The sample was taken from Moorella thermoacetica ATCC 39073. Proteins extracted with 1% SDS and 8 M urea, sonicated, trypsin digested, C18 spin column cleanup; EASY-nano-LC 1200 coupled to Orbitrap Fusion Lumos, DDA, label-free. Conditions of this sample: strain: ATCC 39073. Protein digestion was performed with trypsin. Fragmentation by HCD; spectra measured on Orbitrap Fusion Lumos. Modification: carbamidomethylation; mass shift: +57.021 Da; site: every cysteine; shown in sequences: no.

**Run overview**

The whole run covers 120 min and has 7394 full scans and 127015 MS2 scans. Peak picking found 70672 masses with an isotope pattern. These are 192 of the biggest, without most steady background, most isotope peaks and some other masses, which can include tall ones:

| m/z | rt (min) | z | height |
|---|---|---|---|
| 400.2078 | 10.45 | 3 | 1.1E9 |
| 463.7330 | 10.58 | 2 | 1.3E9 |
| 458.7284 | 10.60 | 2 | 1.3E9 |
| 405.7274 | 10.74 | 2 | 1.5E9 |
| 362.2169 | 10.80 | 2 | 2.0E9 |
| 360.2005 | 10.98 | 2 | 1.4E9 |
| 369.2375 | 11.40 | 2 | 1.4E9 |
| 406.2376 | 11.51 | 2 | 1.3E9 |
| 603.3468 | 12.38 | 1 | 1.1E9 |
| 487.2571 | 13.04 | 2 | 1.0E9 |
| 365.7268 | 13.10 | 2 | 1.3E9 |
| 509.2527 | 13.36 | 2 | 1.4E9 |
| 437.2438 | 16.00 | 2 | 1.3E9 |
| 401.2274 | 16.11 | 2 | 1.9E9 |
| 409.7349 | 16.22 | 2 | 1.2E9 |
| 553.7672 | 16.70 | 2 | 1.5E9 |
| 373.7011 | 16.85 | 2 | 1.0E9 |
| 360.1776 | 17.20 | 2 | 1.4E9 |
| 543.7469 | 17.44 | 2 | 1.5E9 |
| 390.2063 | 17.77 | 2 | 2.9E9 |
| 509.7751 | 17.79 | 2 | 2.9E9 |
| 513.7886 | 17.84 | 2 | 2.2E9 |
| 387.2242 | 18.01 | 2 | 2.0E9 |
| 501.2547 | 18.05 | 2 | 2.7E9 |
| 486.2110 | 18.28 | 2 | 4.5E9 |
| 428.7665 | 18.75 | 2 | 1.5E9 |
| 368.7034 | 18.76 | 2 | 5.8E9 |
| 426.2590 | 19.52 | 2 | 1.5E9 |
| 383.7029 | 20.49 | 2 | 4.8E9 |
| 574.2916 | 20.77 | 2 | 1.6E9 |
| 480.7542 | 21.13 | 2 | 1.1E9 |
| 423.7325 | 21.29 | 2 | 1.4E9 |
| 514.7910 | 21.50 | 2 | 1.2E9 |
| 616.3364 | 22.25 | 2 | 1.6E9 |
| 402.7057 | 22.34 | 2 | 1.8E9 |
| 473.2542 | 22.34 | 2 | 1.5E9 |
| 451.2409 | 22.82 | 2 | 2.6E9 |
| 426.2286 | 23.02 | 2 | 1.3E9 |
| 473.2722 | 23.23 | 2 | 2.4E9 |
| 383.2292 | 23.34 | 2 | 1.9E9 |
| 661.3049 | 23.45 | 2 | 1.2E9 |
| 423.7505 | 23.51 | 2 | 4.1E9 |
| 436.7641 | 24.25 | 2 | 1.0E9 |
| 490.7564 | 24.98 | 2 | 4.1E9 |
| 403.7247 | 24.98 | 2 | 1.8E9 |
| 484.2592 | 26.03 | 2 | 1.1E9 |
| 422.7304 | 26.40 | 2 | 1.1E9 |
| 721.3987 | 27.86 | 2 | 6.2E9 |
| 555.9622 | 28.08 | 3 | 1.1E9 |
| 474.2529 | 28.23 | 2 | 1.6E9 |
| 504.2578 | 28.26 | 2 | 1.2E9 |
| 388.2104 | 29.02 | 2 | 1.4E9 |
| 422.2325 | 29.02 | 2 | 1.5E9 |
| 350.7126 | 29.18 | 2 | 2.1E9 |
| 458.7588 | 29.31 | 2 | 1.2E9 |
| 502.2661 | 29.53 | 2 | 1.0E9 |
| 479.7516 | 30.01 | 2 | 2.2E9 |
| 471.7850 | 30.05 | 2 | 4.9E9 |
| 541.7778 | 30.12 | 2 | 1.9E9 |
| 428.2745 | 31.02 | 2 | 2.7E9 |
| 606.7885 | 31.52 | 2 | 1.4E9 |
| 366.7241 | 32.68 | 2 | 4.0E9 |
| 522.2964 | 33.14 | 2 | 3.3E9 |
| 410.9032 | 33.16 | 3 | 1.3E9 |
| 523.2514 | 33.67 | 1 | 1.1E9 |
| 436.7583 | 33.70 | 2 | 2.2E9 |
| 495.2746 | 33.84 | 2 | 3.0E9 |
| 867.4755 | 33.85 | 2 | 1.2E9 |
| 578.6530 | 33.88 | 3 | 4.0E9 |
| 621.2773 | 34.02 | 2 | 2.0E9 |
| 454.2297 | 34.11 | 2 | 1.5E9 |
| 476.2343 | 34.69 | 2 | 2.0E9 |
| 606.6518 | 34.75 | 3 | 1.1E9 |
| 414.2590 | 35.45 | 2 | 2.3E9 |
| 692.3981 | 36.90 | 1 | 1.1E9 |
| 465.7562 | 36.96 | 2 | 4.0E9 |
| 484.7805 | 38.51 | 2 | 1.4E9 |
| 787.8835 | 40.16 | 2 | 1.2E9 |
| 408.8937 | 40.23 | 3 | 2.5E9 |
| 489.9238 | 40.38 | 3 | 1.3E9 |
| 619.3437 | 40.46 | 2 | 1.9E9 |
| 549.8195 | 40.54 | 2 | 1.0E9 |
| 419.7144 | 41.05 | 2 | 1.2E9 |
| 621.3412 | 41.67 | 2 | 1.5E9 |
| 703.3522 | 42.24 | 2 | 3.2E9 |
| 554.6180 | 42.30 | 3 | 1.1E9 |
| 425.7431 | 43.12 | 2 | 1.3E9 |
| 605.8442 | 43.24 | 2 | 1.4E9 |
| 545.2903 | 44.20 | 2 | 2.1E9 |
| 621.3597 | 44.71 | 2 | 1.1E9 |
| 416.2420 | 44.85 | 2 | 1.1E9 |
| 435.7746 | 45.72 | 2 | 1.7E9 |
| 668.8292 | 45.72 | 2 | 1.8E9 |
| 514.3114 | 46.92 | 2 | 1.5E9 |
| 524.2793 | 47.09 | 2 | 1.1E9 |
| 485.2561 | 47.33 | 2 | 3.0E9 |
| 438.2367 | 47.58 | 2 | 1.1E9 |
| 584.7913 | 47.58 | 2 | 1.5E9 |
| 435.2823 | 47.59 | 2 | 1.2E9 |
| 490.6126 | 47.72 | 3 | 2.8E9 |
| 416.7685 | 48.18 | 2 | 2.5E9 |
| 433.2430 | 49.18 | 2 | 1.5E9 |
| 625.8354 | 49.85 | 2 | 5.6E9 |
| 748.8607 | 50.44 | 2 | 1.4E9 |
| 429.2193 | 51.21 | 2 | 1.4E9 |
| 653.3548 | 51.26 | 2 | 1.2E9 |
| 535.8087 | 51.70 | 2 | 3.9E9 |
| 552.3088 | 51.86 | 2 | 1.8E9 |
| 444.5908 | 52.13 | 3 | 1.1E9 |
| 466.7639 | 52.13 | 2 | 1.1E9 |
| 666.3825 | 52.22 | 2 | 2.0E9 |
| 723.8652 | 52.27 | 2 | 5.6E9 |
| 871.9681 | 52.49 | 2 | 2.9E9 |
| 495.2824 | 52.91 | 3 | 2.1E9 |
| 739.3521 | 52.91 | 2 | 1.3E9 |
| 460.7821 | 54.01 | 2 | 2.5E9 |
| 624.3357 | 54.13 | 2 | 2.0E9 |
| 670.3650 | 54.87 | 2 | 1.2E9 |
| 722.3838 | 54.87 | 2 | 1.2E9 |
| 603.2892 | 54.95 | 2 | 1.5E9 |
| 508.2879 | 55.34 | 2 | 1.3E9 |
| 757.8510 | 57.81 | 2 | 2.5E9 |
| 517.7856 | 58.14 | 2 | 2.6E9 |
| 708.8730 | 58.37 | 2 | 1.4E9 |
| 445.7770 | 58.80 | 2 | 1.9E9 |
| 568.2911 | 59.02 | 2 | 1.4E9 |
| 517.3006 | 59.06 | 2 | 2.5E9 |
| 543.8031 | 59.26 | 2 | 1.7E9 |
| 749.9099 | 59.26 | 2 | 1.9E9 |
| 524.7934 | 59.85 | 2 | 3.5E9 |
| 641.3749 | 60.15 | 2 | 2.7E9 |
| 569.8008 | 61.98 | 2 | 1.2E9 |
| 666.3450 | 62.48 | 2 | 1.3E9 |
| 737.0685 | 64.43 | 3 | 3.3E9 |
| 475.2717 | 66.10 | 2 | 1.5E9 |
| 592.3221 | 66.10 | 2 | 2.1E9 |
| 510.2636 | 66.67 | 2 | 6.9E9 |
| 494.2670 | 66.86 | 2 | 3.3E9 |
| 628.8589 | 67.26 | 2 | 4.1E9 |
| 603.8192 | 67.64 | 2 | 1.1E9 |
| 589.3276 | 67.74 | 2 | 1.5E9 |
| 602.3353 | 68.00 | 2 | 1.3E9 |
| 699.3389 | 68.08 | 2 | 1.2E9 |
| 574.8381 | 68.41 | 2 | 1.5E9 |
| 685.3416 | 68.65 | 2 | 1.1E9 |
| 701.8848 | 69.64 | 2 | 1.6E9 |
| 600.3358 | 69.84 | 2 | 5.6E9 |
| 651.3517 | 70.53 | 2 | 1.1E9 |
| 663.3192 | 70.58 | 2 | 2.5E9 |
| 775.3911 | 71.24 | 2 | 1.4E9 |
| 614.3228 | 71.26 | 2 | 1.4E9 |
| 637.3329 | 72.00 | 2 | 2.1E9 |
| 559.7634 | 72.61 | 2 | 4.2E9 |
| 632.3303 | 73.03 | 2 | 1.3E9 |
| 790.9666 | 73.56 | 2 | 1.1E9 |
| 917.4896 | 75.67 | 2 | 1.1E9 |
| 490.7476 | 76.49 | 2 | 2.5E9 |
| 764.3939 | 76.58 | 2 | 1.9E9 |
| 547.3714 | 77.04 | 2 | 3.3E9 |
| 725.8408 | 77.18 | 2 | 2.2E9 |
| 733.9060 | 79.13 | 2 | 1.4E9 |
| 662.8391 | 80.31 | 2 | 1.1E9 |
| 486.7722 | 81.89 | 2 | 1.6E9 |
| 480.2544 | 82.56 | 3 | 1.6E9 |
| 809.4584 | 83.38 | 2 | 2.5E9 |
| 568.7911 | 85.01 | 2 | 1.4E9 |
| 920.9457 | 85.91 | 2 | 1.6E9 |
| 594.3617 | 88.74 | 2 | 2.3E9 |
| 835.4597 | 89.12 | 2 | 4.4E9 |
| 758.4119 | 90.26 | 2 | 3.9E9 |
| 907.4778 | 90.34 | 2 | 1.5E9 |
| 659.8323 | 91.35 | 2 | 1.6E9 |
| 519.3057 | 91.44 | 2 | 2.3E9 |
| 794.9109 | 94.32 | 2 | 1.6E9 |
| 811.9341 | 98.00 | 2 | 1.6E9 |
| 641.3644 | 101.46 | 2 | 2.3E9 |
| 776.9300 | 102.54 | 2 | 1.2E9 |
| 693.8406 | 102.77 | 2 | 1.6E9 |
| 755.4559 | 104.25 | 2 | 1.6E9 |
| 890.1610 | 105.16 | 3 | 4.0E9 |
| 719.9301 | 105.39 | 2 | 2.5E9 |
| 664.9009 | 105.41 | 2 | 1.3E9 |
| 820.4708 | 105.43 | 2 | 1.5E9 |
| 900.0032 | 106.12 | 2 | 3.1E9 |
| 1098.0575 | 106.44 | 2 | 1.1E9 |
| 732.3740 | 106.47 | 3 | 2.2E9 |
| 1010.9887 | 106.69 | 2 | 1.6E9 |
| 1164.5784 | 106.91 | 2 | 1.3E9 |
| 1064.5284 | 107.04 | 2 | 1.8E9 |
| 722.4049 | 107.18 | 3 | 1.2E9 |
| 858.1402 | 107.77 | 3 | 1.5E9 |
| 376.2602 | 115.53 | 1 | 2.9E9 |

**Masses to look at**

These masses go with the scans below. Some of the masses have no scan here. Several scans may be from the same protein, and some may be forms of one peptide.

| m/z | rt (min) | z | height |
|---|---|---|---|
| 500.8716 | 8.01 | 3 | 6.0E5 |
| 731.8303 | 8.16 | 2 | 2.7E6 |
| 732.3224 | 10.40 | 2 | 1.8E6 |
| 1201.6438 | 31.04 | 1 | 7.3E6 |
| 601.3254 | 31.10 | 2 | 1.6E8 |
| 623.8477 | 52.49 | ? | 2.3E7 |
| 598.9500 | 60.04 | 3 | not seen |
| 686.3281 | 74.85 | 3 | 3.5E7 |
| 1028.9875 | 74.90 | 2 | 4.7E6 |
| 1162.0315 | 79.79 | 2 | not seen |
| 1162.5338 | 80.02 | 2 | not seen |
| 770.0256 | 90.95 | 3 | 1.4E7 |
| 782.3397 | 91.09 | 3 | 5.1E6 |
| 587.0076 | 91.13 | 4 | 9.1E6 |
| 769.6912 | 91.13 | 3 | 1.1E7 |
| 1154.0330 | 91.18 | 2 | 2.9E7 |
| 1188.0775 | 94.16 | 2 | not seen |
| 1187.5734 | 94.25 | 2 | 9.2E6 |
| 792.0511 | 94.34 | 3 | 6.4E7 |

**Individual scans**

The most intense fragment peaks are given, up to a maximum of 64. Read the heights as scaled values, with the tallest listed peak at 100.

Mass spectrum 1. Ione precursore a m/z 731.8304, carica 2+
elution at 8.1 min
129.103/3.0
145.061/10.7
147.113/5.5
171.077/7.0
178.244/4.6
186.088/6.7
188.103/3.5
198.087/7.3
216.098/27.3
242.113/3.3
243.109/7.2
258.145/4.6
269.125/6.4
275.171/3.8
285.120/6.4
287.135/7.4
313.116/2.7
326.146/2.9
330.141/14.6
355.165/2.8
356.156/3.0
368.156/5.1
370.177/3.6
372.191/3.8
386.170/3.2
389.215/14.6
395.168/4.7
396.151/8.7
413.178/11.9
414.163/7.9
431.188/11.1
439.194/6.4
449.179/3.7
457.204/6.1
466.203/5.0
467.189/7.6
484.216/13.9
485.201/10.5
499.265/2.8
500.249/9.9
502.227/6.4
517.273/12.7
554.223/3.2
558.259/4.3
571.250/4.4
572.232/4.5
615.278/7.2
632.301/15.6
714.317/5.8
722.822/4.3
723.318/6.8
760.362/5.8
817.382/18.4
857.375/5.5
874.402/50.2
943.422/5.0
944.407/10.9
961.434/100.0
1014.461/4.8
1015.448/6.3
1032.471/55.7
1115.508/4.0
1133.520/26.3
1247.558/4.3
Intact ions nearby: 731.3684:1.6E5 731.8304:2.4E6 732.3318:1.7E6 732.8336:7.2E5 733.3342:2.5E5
Labelled peaks:
y1-H2O	129.103
b2	145.061
y1	147.113
int AN	186.088
a3	188.103
b3-H2O	198.087
b3	216.098
int QN	243.109
y2-NH3	258.145
int ANT-H2O	269.125
y2	275.171
int ANT	287.135
b4-NH3	313.116
b4	330.141
y3-NH3	372.191
y3	389.215
b5-H2O	413.178
b5-NH3	414.163
b5	431.188
b6-H2O	484.216
b6-NH3	485.201
y4-H2O	499.265
y4-NH3	500.249
b6	502.227
y4	517.273
y11-H2O^2	558.259
b7-H2O	571.250
b7-NH3	572.232
y5-NH3	615.278
y5	632.301
p-H2O^2	722.822
p-NH3^2	723.318
y6	760.362
y7	817.382
y8-NH3	857.375
y8	874.402
y9-H2O	943.422
y9-NH3	944.407
y9	961.434
y10-H2O	1014.461
y10-NH3	1015.448
y10	1032.471
y11-H2O	1115.508
y11	1133.520
y12	1247.558
Rank 1: SGANTASGGQDQNQK (99%)
Protein: Nucleoside-binding protein (Moth_1953, Q2RH38)

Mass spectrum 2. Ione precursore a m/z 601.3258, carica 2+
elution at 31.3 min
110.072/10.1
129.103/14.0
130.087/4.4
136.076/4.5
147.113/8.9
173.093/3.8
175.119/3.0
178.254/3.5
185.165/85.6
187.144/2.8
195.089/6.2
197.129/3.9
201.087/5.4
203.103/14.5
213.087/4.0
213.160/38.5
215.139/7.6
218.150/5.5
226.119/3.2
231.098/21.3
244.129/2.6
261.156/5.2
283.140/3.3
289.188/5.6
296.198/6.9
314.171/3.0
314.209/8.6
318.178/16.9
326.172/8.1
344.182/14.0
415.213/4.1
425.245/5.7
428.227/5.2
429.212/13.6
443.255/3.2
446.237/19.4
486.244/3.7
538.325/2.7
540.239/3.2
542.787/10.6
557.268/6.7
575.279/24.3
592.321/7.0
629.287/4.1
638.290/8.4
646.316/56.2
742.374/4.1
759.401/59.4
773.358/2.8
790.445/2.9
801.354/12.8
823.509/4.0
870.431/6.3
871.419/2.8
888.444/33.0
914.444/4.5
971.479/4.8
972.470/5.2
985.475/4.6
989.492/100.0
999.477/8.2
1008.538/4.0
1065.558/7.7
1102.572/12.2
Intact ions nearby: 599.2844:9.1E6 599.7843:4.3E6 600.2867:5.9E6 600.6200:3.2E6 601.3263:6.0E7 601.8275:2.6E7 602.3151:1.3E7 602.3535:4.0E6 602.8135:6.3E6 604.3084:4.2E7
Labelled peaks:
y1-H2O	129.103
y1-NH3	130.087
y1	147.113
int AE-CO	173.093
a2	185.165
int LT-CO	187.144
int LT-H2O	197.129
int AE	201.087
int TE-CO	203.103
int TE-H2O	213.087
b2	213.160
int LT	215.139
int TE	231.098
y2-NH3	244.129
y2	261.156
b3-H2O	296.198
int ELA	314.171
b3	314.209
y3	318.178
int LTE-H2O	326.172
int LTE	344.182
b4-H2O	425.245
y4-H2O	428.227
y4-NH3	429.212
b4	443.255
y4	446.237
y9-H2O^2	486.244
b5-H2O	538.325
y10-H2O^2	542.787
y5-H2O	557.268
y5	575.279
p-H2O^2	592.321
y6-NH3	629.287
y6	646.316
y7-NH3	742.374
y7	759.401
y8-H2O	870.431
y8-NH3	871.419
y8	888.444
y9-H2O	971.479
y9-NH3	972.470
y9	989.492
y10	1102.572
Rank 1: VLTELAEQGNK (99%)
Protein: Nucleoside-binding protein (Moth_1953, Q2RH38)
Probable second peptide in the scan: HGSLENYIAAK (2+, m/z 601.81): b2 195.089, y2 218.150, y3 289.188, b6 638.290, b7 801.354, b8 914.444, b9 985.475, y9 1008.538, y10 1065.558

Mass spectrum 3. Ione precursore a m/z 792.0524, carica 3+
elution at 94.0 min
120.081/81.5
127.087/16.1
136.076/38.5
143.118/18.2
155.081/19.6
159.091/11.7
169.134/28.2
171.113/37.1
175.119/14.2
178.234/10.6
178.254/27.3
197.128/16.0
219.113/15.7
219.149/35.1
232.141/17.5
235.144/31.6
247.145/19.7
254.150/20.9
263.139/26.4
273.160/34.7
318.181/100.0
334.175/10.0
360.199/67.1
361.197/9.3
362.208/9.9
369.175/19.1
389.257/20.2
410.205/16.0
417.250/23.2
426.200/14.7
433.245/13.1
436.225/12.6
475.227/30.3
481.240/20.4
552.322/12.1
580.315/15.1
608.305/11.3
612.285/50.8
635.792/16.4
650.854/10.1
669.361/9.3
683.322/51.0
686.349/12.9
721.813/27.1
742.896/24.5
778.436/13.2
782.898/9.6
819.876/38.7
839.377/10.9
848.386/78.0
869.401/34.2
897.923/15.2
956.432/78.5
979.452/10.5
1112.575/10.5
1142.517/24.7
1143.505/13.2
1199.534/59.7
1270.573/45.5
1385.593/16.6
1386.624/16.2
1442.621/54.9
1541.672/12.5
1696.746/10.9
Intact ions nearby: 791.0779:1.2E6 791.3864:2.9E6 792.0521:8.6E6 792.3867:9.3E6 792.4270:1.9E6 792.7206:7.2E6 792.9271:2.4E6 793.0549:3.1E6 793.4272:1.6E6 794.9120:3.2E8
Labelled peaks:
imm(F)	120.081
int GP-CO	127.087
imm(Y)	136.076
a2	143.118
int GP	155.081
imm(W)	159.091
int PV-CO	169.134
b2	171.113
y1	175.119
int PV	197.128
int AF	219.113
int FV-CO	219.149
y2	232.141
int VY-CO	235.144
int FV	247.145
int VGP	254.150
int VY	263.139
b3	318.181
y3	360.199
int VYV	362.208
int PVGD	369.175
a4	389.257
int FVY	410.205
b4	417.250
y7-H2O^2	426.200
y4	475.227
a5	552.322
b5	580.315
y5	612.285
y11^2	635.792
y6	683.322
y13^2	721.813
y15^2	819.876
y16-H2O^2	839.377
y16^2	848.386
y7	869.401
y17^2	897.923
y8	956.432
y18^2	979.452
y9	1142.517
y10	1199.534
y11	1270.573
y12	1385.593
y13	1442.621
Rank 1: VAFVYVGPVGDAGWSWAHDQGR (99%)
Protein: Nucleoside-binding protein (Moth_1953, Q2RH38)

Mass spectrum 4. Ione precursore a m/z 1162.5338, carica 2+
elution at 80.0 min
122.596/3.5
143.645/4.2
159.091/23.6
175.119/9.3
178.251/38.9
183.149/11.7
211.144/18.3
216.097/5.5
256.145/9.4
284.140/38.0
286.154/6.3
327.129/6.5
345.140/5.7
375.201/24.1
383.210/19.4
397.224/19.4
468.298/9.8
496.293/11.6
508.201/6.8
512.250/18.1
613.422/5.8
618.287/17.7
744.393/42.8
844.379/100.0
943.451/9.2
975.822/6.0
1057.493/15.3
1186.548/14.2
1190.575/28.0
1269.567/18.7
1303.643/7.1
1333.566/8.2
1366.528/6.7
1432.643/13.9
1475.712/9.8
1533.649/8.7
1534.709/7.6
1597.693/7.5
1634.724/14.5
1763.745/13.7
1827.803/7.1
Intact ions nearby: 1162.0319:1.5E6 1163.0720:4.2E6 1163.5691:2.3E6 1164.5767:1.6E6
Labelled peaks:
imm(W)	159.091
y1	175.119
a2	183.149
b2	211.144
int PW-CO	256.145
int PW	284.140
y2-H2O	286.154
y3	375.201
int PWV	383.210
b3	397.224
a4	468.298
b4	496.293
int PWVE	512.250
y6	618.287
y8	844.379
y9	943.451
y10	1057.493
y11	1186.548
y12-CH4SO	1269.567
y12	1333.566
y13-CH4SO	1432.643
y14	1597.693
y15-CH4SO	1634.724
y16	1827.803
Rank 1: LPWVETTYM[Oxidation]ENVPEGADAER picked at isotope +1 (99%)
Protein: Nucleoside-binding protein (Moth_1953, Q2RH38)

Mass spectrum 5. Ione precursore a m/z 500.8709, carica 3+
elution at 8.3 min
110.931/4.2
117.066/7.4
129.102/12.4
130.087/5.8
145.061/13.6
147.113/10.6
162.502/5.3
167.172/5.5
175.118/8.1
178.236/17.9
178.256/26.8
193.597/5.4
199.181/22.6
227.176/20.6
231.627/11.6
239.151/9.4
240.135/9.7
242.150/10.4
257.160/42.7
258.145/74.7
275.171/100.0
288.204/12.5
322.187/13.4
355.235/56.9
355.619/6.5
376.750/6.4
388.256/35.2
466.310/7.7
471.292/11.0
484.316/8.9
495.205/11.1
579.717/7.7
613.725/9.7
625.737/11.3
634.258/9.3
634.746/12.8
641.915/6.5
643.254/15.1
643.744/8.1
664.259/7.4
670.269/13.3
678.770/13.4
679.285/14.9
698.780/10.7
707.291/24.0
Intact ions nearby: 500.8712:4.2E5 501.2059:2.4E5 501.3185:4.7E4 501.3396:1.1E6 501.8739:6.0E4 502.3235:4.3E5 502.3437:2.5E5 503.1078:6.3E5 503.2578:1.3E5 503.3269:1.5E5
Labelled peaks:
a2	117.066
y1-H2O	129.102
y1-NH3	130.087
b2	145.061
y1	147.113
y2-H2O	257.160
y2-NH3	258.145
y2	275.171
p-NH3^3	495.205
y12-H2O^2	634.258
y12-NH3^2	634.746
y12^2	643.254
y13-NH3^2	670.269
y13^2	678.770
y14-NH3^2	698.780
y14^2	707.291
Rank 1: SGANTASGGQDQNQK, carrying a calcium ion in place of two protons (+37.947 Da) at an undetermined site (40%); alternatively another sequence or form (60%)
Protein: Nucleoside-binding protein (Moth_1953, Q2RH38), if the peptide is right

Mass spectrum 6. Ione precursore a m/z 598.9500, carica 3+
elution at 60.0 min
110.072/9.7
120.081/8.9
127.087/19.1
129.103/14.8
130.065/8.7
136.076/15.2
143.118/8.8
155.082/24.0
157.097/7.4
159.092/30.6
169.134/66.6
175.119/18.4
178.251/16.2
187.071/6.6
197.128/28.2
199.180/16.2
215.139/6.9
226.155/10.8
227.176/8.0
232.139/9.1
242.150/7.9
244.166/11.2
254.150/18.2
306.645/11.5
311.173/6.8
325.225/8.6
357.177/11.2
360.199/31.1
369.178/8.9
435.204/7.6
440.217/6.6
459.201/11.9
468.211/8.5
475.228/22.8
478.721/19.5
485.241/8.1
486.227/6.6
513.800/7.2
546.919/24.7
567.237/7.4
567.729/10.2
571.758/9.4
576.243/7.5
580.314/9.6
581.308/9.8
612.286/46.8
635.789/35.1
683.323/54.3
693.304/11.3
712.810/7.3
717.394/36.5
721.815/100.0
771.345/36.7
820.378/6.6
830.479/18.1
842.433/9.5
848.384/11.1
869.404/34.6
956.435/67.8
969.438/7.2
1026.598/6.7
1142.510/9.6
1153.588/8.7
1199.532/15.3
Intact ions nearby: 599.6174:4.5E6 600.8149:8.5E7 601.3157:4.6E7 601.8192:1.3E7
Compared with scan 3, this peptide measures about 579.31 Da lighter. Shared peaks include that scan's y6, y7, y8, y9, y10, y11^2, y13^2 and y16^2.
Labelled peaks:
imm(H)	110.072
int GP-CO	127.087
a2	129.103
int GP	155.082
b2	157.097
imm(W)	159.092
int PV-CO	169.134
y1	175.119
int DA	187.071
int PV	197.128
a3	226.155
y2	232.139
b3	254.150
y5^2	306.645
int GPVG	311.173
y3	360.199
int PVGD	369.178
y7^2	435.204
int PVGDA	440.217
y4	475.228
y8^2	478.721
y15^3	546.919
y9^2	571.758
y5	612.286
y11^2	635.789
y6	683.323
y12^2	693.304
y13-H2O^2	712.810
y13^2	721.815
y14^2	771.345
y16^2	848.384
y7	869.404
y8	956.435
y9	1142.510
y10	1199.532
Rank 1: VGPVGDAGWSWAHDQGR (99%)
Protein: Nucleoside-binding protein (Moth_1953, Q2RH38)

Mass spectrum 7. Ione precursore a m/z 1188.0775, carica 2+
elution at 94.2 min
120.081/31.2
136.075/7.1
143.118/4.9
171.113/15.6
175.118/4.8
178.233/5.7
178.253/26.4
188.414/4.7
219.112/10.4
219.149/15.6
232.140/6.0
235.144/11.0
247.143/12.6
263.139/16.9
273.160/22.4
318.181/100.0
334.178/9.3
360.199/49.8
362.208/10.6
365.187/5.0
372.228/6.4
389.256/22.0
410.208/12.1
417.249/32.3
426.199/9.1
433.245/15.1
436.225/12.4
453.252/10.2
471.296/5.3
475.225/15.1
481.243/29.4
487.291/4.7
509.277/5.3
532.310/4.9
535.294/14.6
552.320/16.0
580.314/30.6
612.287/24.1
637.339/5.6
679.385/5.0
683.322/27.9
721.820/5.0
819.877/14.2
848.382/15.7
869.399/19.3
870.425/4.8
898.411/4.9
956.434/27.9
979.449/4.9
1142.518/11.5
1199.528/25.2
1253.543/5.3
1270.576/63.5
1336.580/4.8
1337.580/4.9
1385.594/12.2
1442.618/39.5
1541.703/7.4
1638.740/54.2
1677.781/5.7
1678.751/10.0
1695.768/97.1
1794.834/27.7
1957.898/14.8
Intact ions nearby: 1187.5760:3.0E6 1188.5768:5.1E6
Labelled peaks:
imm(F)	120.081
imm(Y)	136.075
a2	143.118
b2	171.113
y1	175.118
int AF	219.112
int FV-CO	219.149
y2	232.140
int VY-CO	235.144
int FV	247.143
int VY	263.139
b3	318.181
y3	360.199
int VYV	362.208
a4	389.256
int FVY	410.208
b4	417.249
y4	475.225
int AFVY	481.243
int FVYV	509.277
a5	552.320
b5	580.314
y5	612.287
b6	679.385
y6	683.322
y13^2	721.820
y15^2	819.877
y16^2	848.382
y7	869.399
y8	956.434
y18^2	979.449
y9	1142.518
y10	1199.528
y11-NH3	1253.543
y11	1270.576
y12	1385.594
y13	1442.618
y14	1541.703
y15	1638.740
y16-NH3	1678.751
y16	1695.768
y17	1794.834
y18	1957.898
Rank 1: VAFVYVGPVGDAGWSWAHDQGR picked at isotope +1 (99%)
Protein: Nucleoside-binding protein (Moth_1953, Q2RH38)

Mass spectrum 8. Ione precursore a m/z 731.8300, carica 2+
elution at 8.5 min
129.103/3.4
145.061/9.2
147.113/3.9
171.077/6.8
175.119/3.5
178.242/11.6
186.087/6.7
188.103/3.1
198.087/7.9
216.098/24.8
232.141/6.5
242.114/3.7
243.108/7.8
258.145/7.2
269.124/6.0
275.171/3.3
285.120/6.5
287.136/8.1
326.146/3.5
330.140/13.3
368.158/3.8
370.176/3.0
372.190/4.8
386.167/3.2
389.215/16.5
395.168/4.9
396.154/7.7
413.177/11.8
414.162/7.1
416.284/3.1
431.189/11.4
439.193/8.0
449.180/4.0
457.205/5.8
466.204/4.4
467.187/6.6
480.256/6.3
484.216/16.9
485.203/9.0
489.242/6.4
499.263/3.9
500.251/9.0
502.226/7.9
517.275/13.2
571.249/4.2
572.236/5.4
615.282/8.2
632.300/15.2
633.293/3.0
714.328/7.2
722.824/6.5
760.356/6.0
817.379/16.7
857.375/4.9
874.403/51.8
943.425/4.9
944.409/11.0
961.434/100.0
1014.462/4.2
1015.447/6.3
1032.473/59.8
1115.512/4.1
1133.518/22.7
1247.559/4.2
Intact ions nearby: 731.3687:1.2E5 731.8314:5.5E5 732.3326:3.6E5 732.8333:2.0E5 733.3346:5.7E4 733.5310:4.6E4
Same precursor as scan 1 and at about the same time. Recurring here: that scan's y5, y6, y7, y8, y9, y10, y11 and y12.
Labelled peaks:
y1-H2O	129.103
b2	145.061
y1	147.113
int AN	186.087
a3	188.103
b3-H2O	198.087
b3	216.098
int QN	243.108
y2-NH3	258.145
int ANT-H2O	269.124
y2	275.171
int ANT	287.136
b4	330.140
y3-NH3	372.190
y3	389.215
b5-H2O	413.177
b5-NH3	414.162
b5	431.189
b6-H2O	484.216
b6-NH3	485.203
y4-H2O	499.263
y4-NH3	500.251
b6	502.226
y4	517.275
b7-H2O	571.249
b7-NH3	572.236
y5	632.300
p-H2O^2	722.824
y6	760.356
y7	817.379
y8-NH3	857.375
y8	874.403
y9-H2O	943.425
y9-NH3	944.409
y9	961.434
y10-H2O	1014.462
y10-NH3	1015.447
y10	1032.473
y11-H2O	1115.512
y11	1133.518
y12	1247.559
Rank 1: SGANTASGGQDQNQK (99%)
Protein: Nucleoside-binding protein (Moth_1953, Q2RH38)

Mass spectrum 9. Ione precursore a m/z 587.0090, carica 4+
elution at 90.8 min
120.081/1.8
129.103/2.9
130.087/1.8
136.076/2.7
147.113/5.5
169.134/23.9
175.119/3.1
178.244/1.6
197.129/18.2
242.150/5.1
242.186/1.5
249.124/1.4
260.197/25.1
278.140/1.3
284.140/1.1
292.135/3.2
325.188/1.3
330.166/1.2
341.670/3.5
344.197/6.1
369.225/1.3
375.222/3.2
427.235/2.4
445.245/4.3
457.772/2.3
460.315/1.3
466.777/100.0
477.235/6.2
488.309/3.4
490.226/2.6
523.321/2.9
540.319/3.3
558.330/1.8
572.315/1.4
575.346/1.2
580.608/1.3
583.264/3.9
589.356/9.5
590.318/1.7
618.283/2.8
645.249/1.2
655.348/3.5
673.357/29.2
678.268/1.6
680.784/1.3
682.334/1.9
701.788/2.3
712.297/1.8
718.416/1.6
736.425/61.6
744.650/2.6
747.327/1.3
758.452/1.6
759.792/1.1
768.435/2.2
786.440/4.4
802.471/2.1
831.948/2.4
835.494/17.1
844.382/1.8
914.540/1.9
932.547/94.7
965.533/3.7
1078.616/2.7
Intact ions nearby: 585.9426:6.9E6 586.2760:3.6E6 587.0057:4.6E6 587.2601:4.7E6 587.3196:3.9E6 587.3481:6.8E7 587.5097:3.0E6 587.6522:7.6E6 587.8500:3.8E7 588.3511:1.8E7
Labelled peaks:
imm(Y)	136.076
y1	175.119
a3	369.225
y4	490.226
y6	618.283
y12^2	678.268
y7	747.327
y13^2	759.792
y8	844.382
Rank 1: LPWVETTYMENVPEGADAER plus a potassium ion in place of a proton (+37.956 Da), site not determined (40%); alternatively another sequence or form (60%)
Protein: Nucleoside-binding protein (Moth_1953, Q2RH38), if the peptide is right

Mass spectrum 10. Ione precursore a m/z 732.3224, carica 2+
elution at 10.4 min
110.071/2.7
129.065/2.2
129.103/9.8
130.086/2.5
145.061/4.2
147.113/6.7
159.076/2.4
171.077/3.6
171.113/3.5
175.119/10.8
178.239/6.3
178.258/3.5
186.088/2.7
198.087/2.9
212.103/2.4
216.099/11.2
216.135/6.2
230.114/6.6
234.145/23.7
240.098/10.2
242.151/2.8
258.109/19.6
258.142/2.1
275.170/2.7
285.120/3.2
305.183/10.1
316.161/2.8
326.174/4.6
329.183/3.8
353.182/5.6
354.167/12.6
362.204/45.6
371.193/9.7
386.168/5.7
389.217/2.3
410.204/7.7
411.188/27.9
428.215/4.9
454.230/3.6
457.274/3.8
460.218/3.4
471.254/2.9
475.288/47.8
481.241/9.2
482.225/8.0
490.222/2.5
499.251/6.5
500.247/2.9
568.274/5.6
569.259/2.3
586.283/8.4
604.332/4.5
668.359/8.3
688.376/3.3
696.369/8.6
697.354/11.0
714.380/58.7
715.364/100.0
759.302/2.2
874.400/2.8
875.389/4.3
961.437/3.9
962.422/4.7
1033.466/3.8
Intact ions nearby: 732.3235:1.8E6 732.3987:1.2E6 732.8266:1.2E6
Labelled peaks:
y1-H2O	129.103
y1-NH3	130.086
b2	145.061
y1	147.113
b3-H2O	198.087
b3	216.099
y2-NH3	258.142
y2	275.170
y3	389.217
y4-NH3	500.247
y8	875.389
y9	962.422
y10	1033.466
Rank 1: SGANTASGGQ[Deamidated]DQNQK (40%); alternatively SGANTASGGQDQ[Deamidated]NQK (40%); alternatively SGANTASGGQDQN[Deamidated]QK (5%); alternatively another sequence or form (15%)
Same sequence; the site is what is uncertain.
Protein: Nucleoside-binding protein (Moth_1953, Q2RH38)

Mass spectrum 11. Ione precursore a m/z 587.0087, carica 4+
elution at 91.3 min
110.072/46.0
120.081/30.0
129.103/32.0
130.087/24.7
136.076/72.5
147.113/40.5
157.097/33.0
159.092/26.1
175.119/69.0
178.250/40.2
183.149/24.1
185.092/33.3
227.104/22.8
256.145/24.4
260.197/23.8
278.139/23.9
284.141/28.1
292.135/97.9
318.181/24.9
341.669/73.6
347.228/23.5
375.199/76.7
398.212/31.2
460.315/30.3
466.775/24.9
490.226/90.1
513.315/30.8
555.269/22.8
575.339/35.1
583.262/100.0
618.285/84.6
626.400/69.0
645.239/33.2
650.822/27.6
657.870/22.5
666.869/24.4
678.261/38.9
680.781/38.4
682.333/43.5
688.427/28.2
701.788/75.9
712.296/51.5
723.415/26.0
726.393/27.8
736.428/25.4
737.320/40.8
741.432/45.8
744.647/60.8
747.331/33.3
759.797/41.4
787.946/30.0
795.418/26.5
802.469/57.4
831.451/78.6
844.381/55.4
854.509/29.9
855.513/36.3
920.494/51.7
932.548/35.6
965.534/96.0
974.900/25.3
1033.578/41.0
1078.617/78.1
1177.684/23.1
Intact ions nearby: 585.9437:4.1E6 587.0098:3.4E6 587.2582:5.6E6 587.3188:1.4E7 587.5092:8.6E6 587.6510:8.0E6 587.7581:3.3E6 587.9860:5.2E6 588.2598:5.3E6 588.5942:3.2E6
Labelled peaks:
imm(Y)	136.076
imm(W)	159.092
y1	175.119
a2	183.149
y3	375.199
y4	490.226
y6	618.285
y12^2	678.261
y7	747.331
y13^2	759.797
y8	844.381
y17^2	974.900
Rank 1: LPWVETTYMENVPEGADAER + a calcium ion in place of two protons (+37.947 Da) (site open) (90%)
Protein: Nucleoside-binding protein (Moth_1953, Q2RH38)

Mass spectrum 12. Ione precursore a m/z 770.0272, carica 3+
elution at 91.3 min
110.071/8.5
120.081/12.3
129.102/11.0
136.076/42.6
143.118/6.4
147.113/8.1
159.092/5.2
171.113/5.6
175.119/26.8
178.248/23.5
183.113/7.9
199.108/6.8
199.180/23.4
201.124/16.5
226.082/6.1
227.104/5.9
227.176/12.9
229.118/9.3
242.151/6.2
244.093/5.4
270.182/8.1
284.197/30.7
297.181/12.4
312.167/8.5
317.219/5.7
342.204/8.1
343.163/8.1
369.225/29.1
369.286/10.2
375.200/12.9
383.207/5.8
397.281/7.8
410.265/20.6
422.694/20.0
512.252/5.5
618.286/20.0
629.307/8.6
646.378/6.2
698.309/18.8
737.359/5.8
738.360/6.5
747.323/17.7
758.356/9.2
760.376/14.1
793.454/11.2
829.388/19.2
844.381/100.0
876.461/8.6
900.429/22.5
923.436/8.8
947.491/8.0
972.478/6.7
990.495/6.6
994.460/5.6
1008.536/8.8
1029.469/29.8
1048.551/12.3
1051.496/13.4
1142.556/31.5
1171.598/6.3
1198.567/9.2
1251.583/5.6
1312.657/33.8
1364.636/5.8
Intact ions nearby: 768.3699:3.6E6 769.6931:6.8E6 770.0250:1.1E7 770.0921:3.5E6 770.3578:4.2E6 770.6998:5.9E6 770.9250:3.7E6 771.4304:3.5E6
Labelled peaks:
imm(Y)	136.076
imm(W)	159.092
y1	175.119
int GAD	244.093
int ENV	343.163
a3	369.225
y3	375.200
int PWV	383.207
y8^2	422.694
int PWVE	512.252
y6	618.286
y7	747.323
y8	844.381
b8-H2O	972.478
b8	990.495
Rank 1: LPWVETTYMENVPEGADAER picked at isotope +1 (90%)
Protein: Nucleoside-binding protein (Moth_1953, Q2RH38)

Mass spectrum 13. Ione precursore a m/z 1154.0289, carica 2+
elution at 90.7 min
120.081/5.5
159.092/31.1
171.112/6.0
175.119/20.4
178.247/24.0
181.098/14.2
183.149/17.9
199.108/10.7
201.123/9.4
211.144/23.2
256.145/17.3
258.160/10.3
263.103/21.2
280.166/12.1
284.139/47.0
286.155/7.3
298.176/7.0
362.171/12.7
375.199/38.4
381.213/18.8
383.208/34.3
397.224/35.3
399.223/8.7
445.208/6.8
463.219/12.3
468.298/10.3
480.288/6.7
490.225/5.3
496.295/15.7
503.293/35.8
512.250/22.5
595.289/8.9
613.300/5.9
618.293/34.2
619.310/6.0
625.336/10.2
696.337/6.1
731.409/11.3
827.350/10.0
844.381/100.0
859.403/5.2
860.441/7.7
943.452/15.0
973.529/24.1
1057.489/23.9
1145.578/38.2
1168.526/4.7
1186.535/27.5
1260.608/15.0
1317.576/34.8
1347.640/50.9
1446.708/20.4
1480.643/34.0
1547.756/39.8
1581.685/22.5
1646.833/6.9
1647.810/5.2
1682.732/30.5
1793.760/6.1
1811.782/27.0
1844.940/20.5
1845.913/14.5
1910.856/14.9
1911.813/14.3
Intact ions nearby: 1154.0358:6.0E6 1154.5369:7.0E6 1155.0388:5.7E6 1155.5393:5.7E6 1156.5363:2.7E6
Against scan 11, the neutral mass is about 37.96 Da lighter. Recurring here: that scan's y1, y3, y4 and y8.
Labelled peaks:
imm(W)	159.092
y1	175.119
a2	183.149
b2	211.144
int PW-CO	256.145
int PW	284.139
y2-H2O	286.155
y3	375.199
int PWV	383.208
b3	397.224
a4	468.298
y4	490.225
b4	496.295
int PWVE	512.250
int PWVET	613.300
b5	625.336
y8-NH3	827.350
y8	844.381
y9	943.452
y10	1057.489
y11-H2O	1168.526
y11	1186.535
y12	1317.576
y13	1480.643
y14	1581.685
y15	1682.732
y16-H2O	1793.760
y16	1811.782
y17	1910.856
Rank 1: LPWVETTYMENVPEGADAER (90%)
Protein: Nucleoside-binding protein (Moth_1953, Q2RH38)
Probable second peptide in the scan: FDVTPTVTVSDGDLEIDTVQR (2+, m/z 1154.07): b2 263.103, b3 362.171, b4 463.219, y4 503.293, y6 731.409, y8 973.529, y10 1145.578, y11 1260.608, y12 1347.640, y13 1446.708, y14 1547.756, y15 1646.833

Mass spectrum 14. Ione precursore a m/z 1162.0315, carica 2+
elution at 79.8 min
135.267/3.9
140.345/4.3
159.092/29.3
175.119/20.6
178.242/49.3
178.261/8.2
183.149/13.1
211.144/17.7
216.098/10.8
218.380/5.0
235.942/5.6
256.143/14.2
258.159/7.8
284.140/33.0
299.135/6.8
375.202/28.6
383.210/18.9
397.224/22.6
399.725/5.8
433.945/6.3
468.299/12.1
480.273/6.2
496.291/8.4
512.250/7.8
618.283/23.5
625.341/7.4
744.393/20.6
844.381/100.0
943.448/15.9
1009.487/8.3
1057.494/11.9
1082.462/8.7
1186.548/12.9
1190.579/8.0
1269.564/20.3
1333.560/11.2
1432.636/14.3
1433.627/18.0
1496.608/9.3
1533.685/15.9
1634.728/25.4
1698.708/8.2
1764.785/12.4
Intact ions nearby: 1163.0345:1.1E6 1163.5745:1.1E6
Relative to scan 13, this peptide measures about 16.01 Da heavier. Recurring here: that scan's b4, b5, y1, y3, y8, y9, y10 and y11. Moved by the same mass: that scan's y12 to 1333.560, y15 to 1698.708.
Labelled peaks:
imm(W)	159.092
y1	175.119
a2	183.149
b2	211.144
int PW-CO	256.143
int PW	284.140
y3	375.202
int PWV	383.210
b3	397.224
a4	468.299
b4	496.291
int PWVE	512.250
y6	618.283
b5	625.341
y8	844.381
y9	943.448
y10	1057.494
y11	1186.548
y12-CH4SO	1269.564
y12	1333.560
y13-CH4SO	1432.636
y13	1496.608
y14-CH4SO	1533.685
y15-CH4SO	1634.728
y15	1698.708
Rank 1: LPWVETTYM[Oxidation]ENVPEGADAER (99%)
Protein: Nucleoside-binding protein (Moth_1953, Q2RH38)

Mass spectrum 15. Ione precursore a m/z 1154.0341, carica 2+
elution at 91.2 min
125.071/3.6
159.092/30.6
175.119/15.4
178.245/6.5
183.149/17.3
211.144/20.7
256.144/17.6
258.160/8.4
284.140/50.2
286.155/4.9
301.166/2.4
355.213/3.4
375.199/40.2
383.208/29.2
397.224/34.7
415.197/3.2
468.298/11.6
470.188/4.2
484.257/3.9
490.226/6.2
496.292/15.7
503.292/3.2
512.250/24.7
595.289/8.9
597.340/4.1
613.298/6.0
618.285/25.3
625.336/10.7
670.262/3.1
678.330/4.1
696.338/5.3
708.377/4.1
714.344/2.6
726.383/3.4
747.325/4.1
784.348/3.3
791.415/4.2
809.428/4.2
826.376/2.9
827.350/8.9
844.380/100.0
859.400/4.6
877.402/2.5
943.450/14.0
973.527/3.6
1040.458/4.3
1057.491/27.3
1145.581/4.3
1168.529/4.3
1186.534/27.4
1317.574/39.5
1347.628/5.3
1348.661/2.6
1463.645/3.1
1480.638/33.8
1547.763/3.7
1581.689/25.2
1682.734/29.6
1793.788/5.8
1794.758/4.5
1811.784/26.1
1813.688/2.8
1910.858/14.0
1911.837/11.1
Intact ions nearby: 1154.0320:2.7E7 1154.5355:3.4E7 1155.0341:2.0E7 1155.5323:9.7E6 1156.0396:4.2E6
Same precursor as scan 13. Recurring here: scan 13's y10, y11, y12, y13, y14, y15, y16 and y17.
Labelled peaks:
imm(W)	159.092
y1	175.119
a2	183.149
b2	211.144
int PW-CO	256.144
int WV-CO	258.160
int PW	284.140
int WV	286.155
y3	375.199
int PWV	383.208
b3	397.224
int WVE	415.197
a4	468.298
int PEGAD	470.188
y4	490.226
b4	496.292
int PWVE	512.250
a5	597.340
int PWVET	613.298
y6	618.285
b5	625.336
b6-H2O	708.377
int PWVETT	714.344
b6	726.383
y7	747.325
b7-H2O	809.428
y8-H2O	826.376
y8-NH3	827.350
y8	844.380
y9	943.450
y10-NH3	1040.458
y10	1057.491
y11-H2O	1168.529
y11	1186.534
y12	1317.574
y13	1480.638
y14	1581.689
y15	1682.734
y16-NH3	1794.758
y16	1811.784
y17	1910.858
Rank 1: LPWVETTYMENVPEGADAER (99%)
Protein: Nucleoside-binding protein (Moth_1953, Q2RH38)
Probable second peptide in the scan: FDVTPTVTVSDGDLEIDTVQR (2+, m/z 1154.07): y4 503.292, y8 973.527, y10 1145.581, y14 1547.763

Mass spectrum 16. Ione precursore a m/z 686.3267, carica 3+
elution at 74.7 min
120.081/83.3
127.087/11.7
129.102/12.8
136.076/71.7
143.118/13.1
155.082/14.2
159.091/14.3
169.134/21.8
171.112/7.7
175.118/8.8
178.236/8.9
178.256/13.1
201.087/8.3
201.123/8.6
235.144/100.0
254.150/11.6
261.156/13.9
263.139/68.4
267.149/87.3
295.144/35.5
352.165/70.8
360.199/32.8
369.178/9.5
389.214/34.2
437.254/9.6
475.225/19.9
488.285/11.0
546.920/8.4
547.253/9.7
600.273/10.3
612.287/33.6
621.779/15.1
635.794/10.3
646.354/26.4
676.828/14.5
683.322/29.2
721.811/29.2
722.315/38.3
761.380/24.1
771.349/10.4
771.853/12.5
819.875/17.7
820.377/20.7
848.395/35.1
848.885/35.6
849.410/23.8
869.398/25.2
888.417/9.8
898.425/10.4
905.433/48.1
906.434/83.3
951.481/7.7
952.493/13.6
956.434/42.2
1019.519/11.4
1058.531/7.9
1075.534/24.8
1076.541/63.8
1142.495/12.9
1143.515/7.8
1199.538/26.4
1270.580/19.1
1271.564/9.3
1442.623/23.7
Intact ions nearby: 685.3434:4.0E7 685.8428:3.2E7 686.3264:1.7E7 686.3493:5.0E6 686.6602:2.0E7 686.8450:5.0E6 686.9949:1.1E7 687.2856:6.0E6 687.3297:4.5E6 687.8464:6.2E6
Compared with scan 6, the neutral mass is about 262.13 Da heavier. The peaks in common include scan 6's y6, y7, y8, y10, y11^2, y13^2, y14^2 and y16^2.
Labelled peaks:
imm(Y)	136.076
imm(W)	159.091
y1	175.118
a2	235.144
int VGP	254.150
b2	263.139
y3	360.199
int PVGD	369.178
y4	475.225
y10^2	600.273
y5	612.287
y11^2	635.794
y6	683.322
y13^2	721.811
y13^2 iso1	722.315
y14^2	771.349
y14^2 iso1	771.853
y15^2	819.875
y15^2 iso1	820.377
y16^2	848.395
y7	869.398
y8	956.434
y10	1199.538
y11	1270.580
y13	1442.623
Rank 1: VYVGPVGDAGWSWAHDQGR (99%)
Protein: Nucleoside-binding protein (Moth_1953, Q2RH38)

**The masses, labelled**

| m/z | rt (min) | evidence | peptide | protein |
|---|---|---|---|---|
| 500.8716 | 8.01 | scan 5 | SGANTASGGQDQNQK and a calcium ion in place of two protons (+37.947 Da), position not fixed by the fragments (only a guess) | Nucleoside-binding protein (Q2RH38), if the peptide is right |
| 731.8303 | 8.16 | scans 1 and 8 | SGANTASGGQDQNQK | Nucleoside-binding protein (Q2RH38) |
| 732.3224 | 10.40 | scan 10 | SGANTASGGQ[Deamidated]DQNQK (site uncertain) | Nucleoside-binding protein (Q2RH38) |
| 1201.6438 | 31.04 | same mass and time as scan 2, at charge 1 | VLTELAEQGNK | Nucleoside-binding protein (Q2RH38) |
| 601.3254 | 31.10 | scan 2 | VLTELAEQGNK | Nucleoside-binding protein (Q2RH38) |
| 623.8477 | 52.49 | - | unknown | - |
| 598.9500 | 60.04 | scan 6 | VGPVGDAGWSWAHDQGR | Nucleoside-binding protein (Q2RH38) |
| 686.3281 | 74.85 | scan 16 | VYVGPVGDAGWSWAHDQGR | Nucleoside-binding protein (Q2RH38) |
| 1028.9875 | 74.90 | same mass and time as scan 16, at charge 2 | VYVGPVGDAGWSWAHDQGR | Nucleoside-binding protein (Q2RH38) |
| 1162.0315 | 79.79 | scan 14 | LPWVETTYM[Oxidation]ENVPEGADAER | Nucleoside-binding protein (Q2RH38) |
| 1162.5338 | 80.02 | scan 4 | LPWVETTYM[Oxidation]ENVPEGADAER picked at isotope +1 | Nucleoside-binding protein (Q2RH38) |
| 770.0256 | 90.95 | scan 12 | LPWVETTYMENVPEGADAER picked at isotope +1 | Nucleoside-binding protein (Q2RH38) |
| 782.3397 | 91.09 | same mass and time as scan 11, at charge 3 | LPWVETTYMENVPEGADAER, carrying a calcium ion in place of two protons (+37.947 Da) at an undetermined site | Nucleoside-binding protein (Q2RH38) |
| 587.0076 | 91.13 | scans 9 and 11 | LPWVETTYMENVPEGADAER, carrying a calcium ion in place of two protons (+37.947 Da) at an undetermined site | Nucleoside-binding protein (Q2RH38) |
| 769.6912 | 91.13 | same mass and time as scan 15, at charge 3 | LPWVETTYMENVPEGADAER | Nucleoside-binding protein (Q2RH38) |
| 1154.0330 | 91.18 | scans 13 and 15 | LPWVETTYMENVPEGADAER | Nucleoside-binding protein (Q2RH38) |
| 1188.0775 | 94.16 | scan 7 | VAFVYVGPVGDAGWSWAHDQGR picked at isotope +1 | Nucleoside-binding protein (Q2RH38) |
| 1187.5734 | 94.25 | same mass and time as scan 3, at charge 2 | VAFVYVGPVGDAGWSWAHDQGR | Nucleoside-binding protein (Q2RH38) |
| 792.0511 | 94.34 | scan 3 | VAFVYVGPVGDAGWSWAHDQGR | Nucleoside-binding protein (Q2RH38) |

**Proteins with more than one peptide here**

- Scans 1, 2, 3, 4, 6, 7, 8, 10, 11, 12, 13, 14, 15 and 16: 6 peptides of Nucleoside-binding protein (Moth_1953, Q2RH38). These scans cover residues 29-43, 46-67 and 74-104 of its 373 residues. Scans 5 and 9 may belong here too.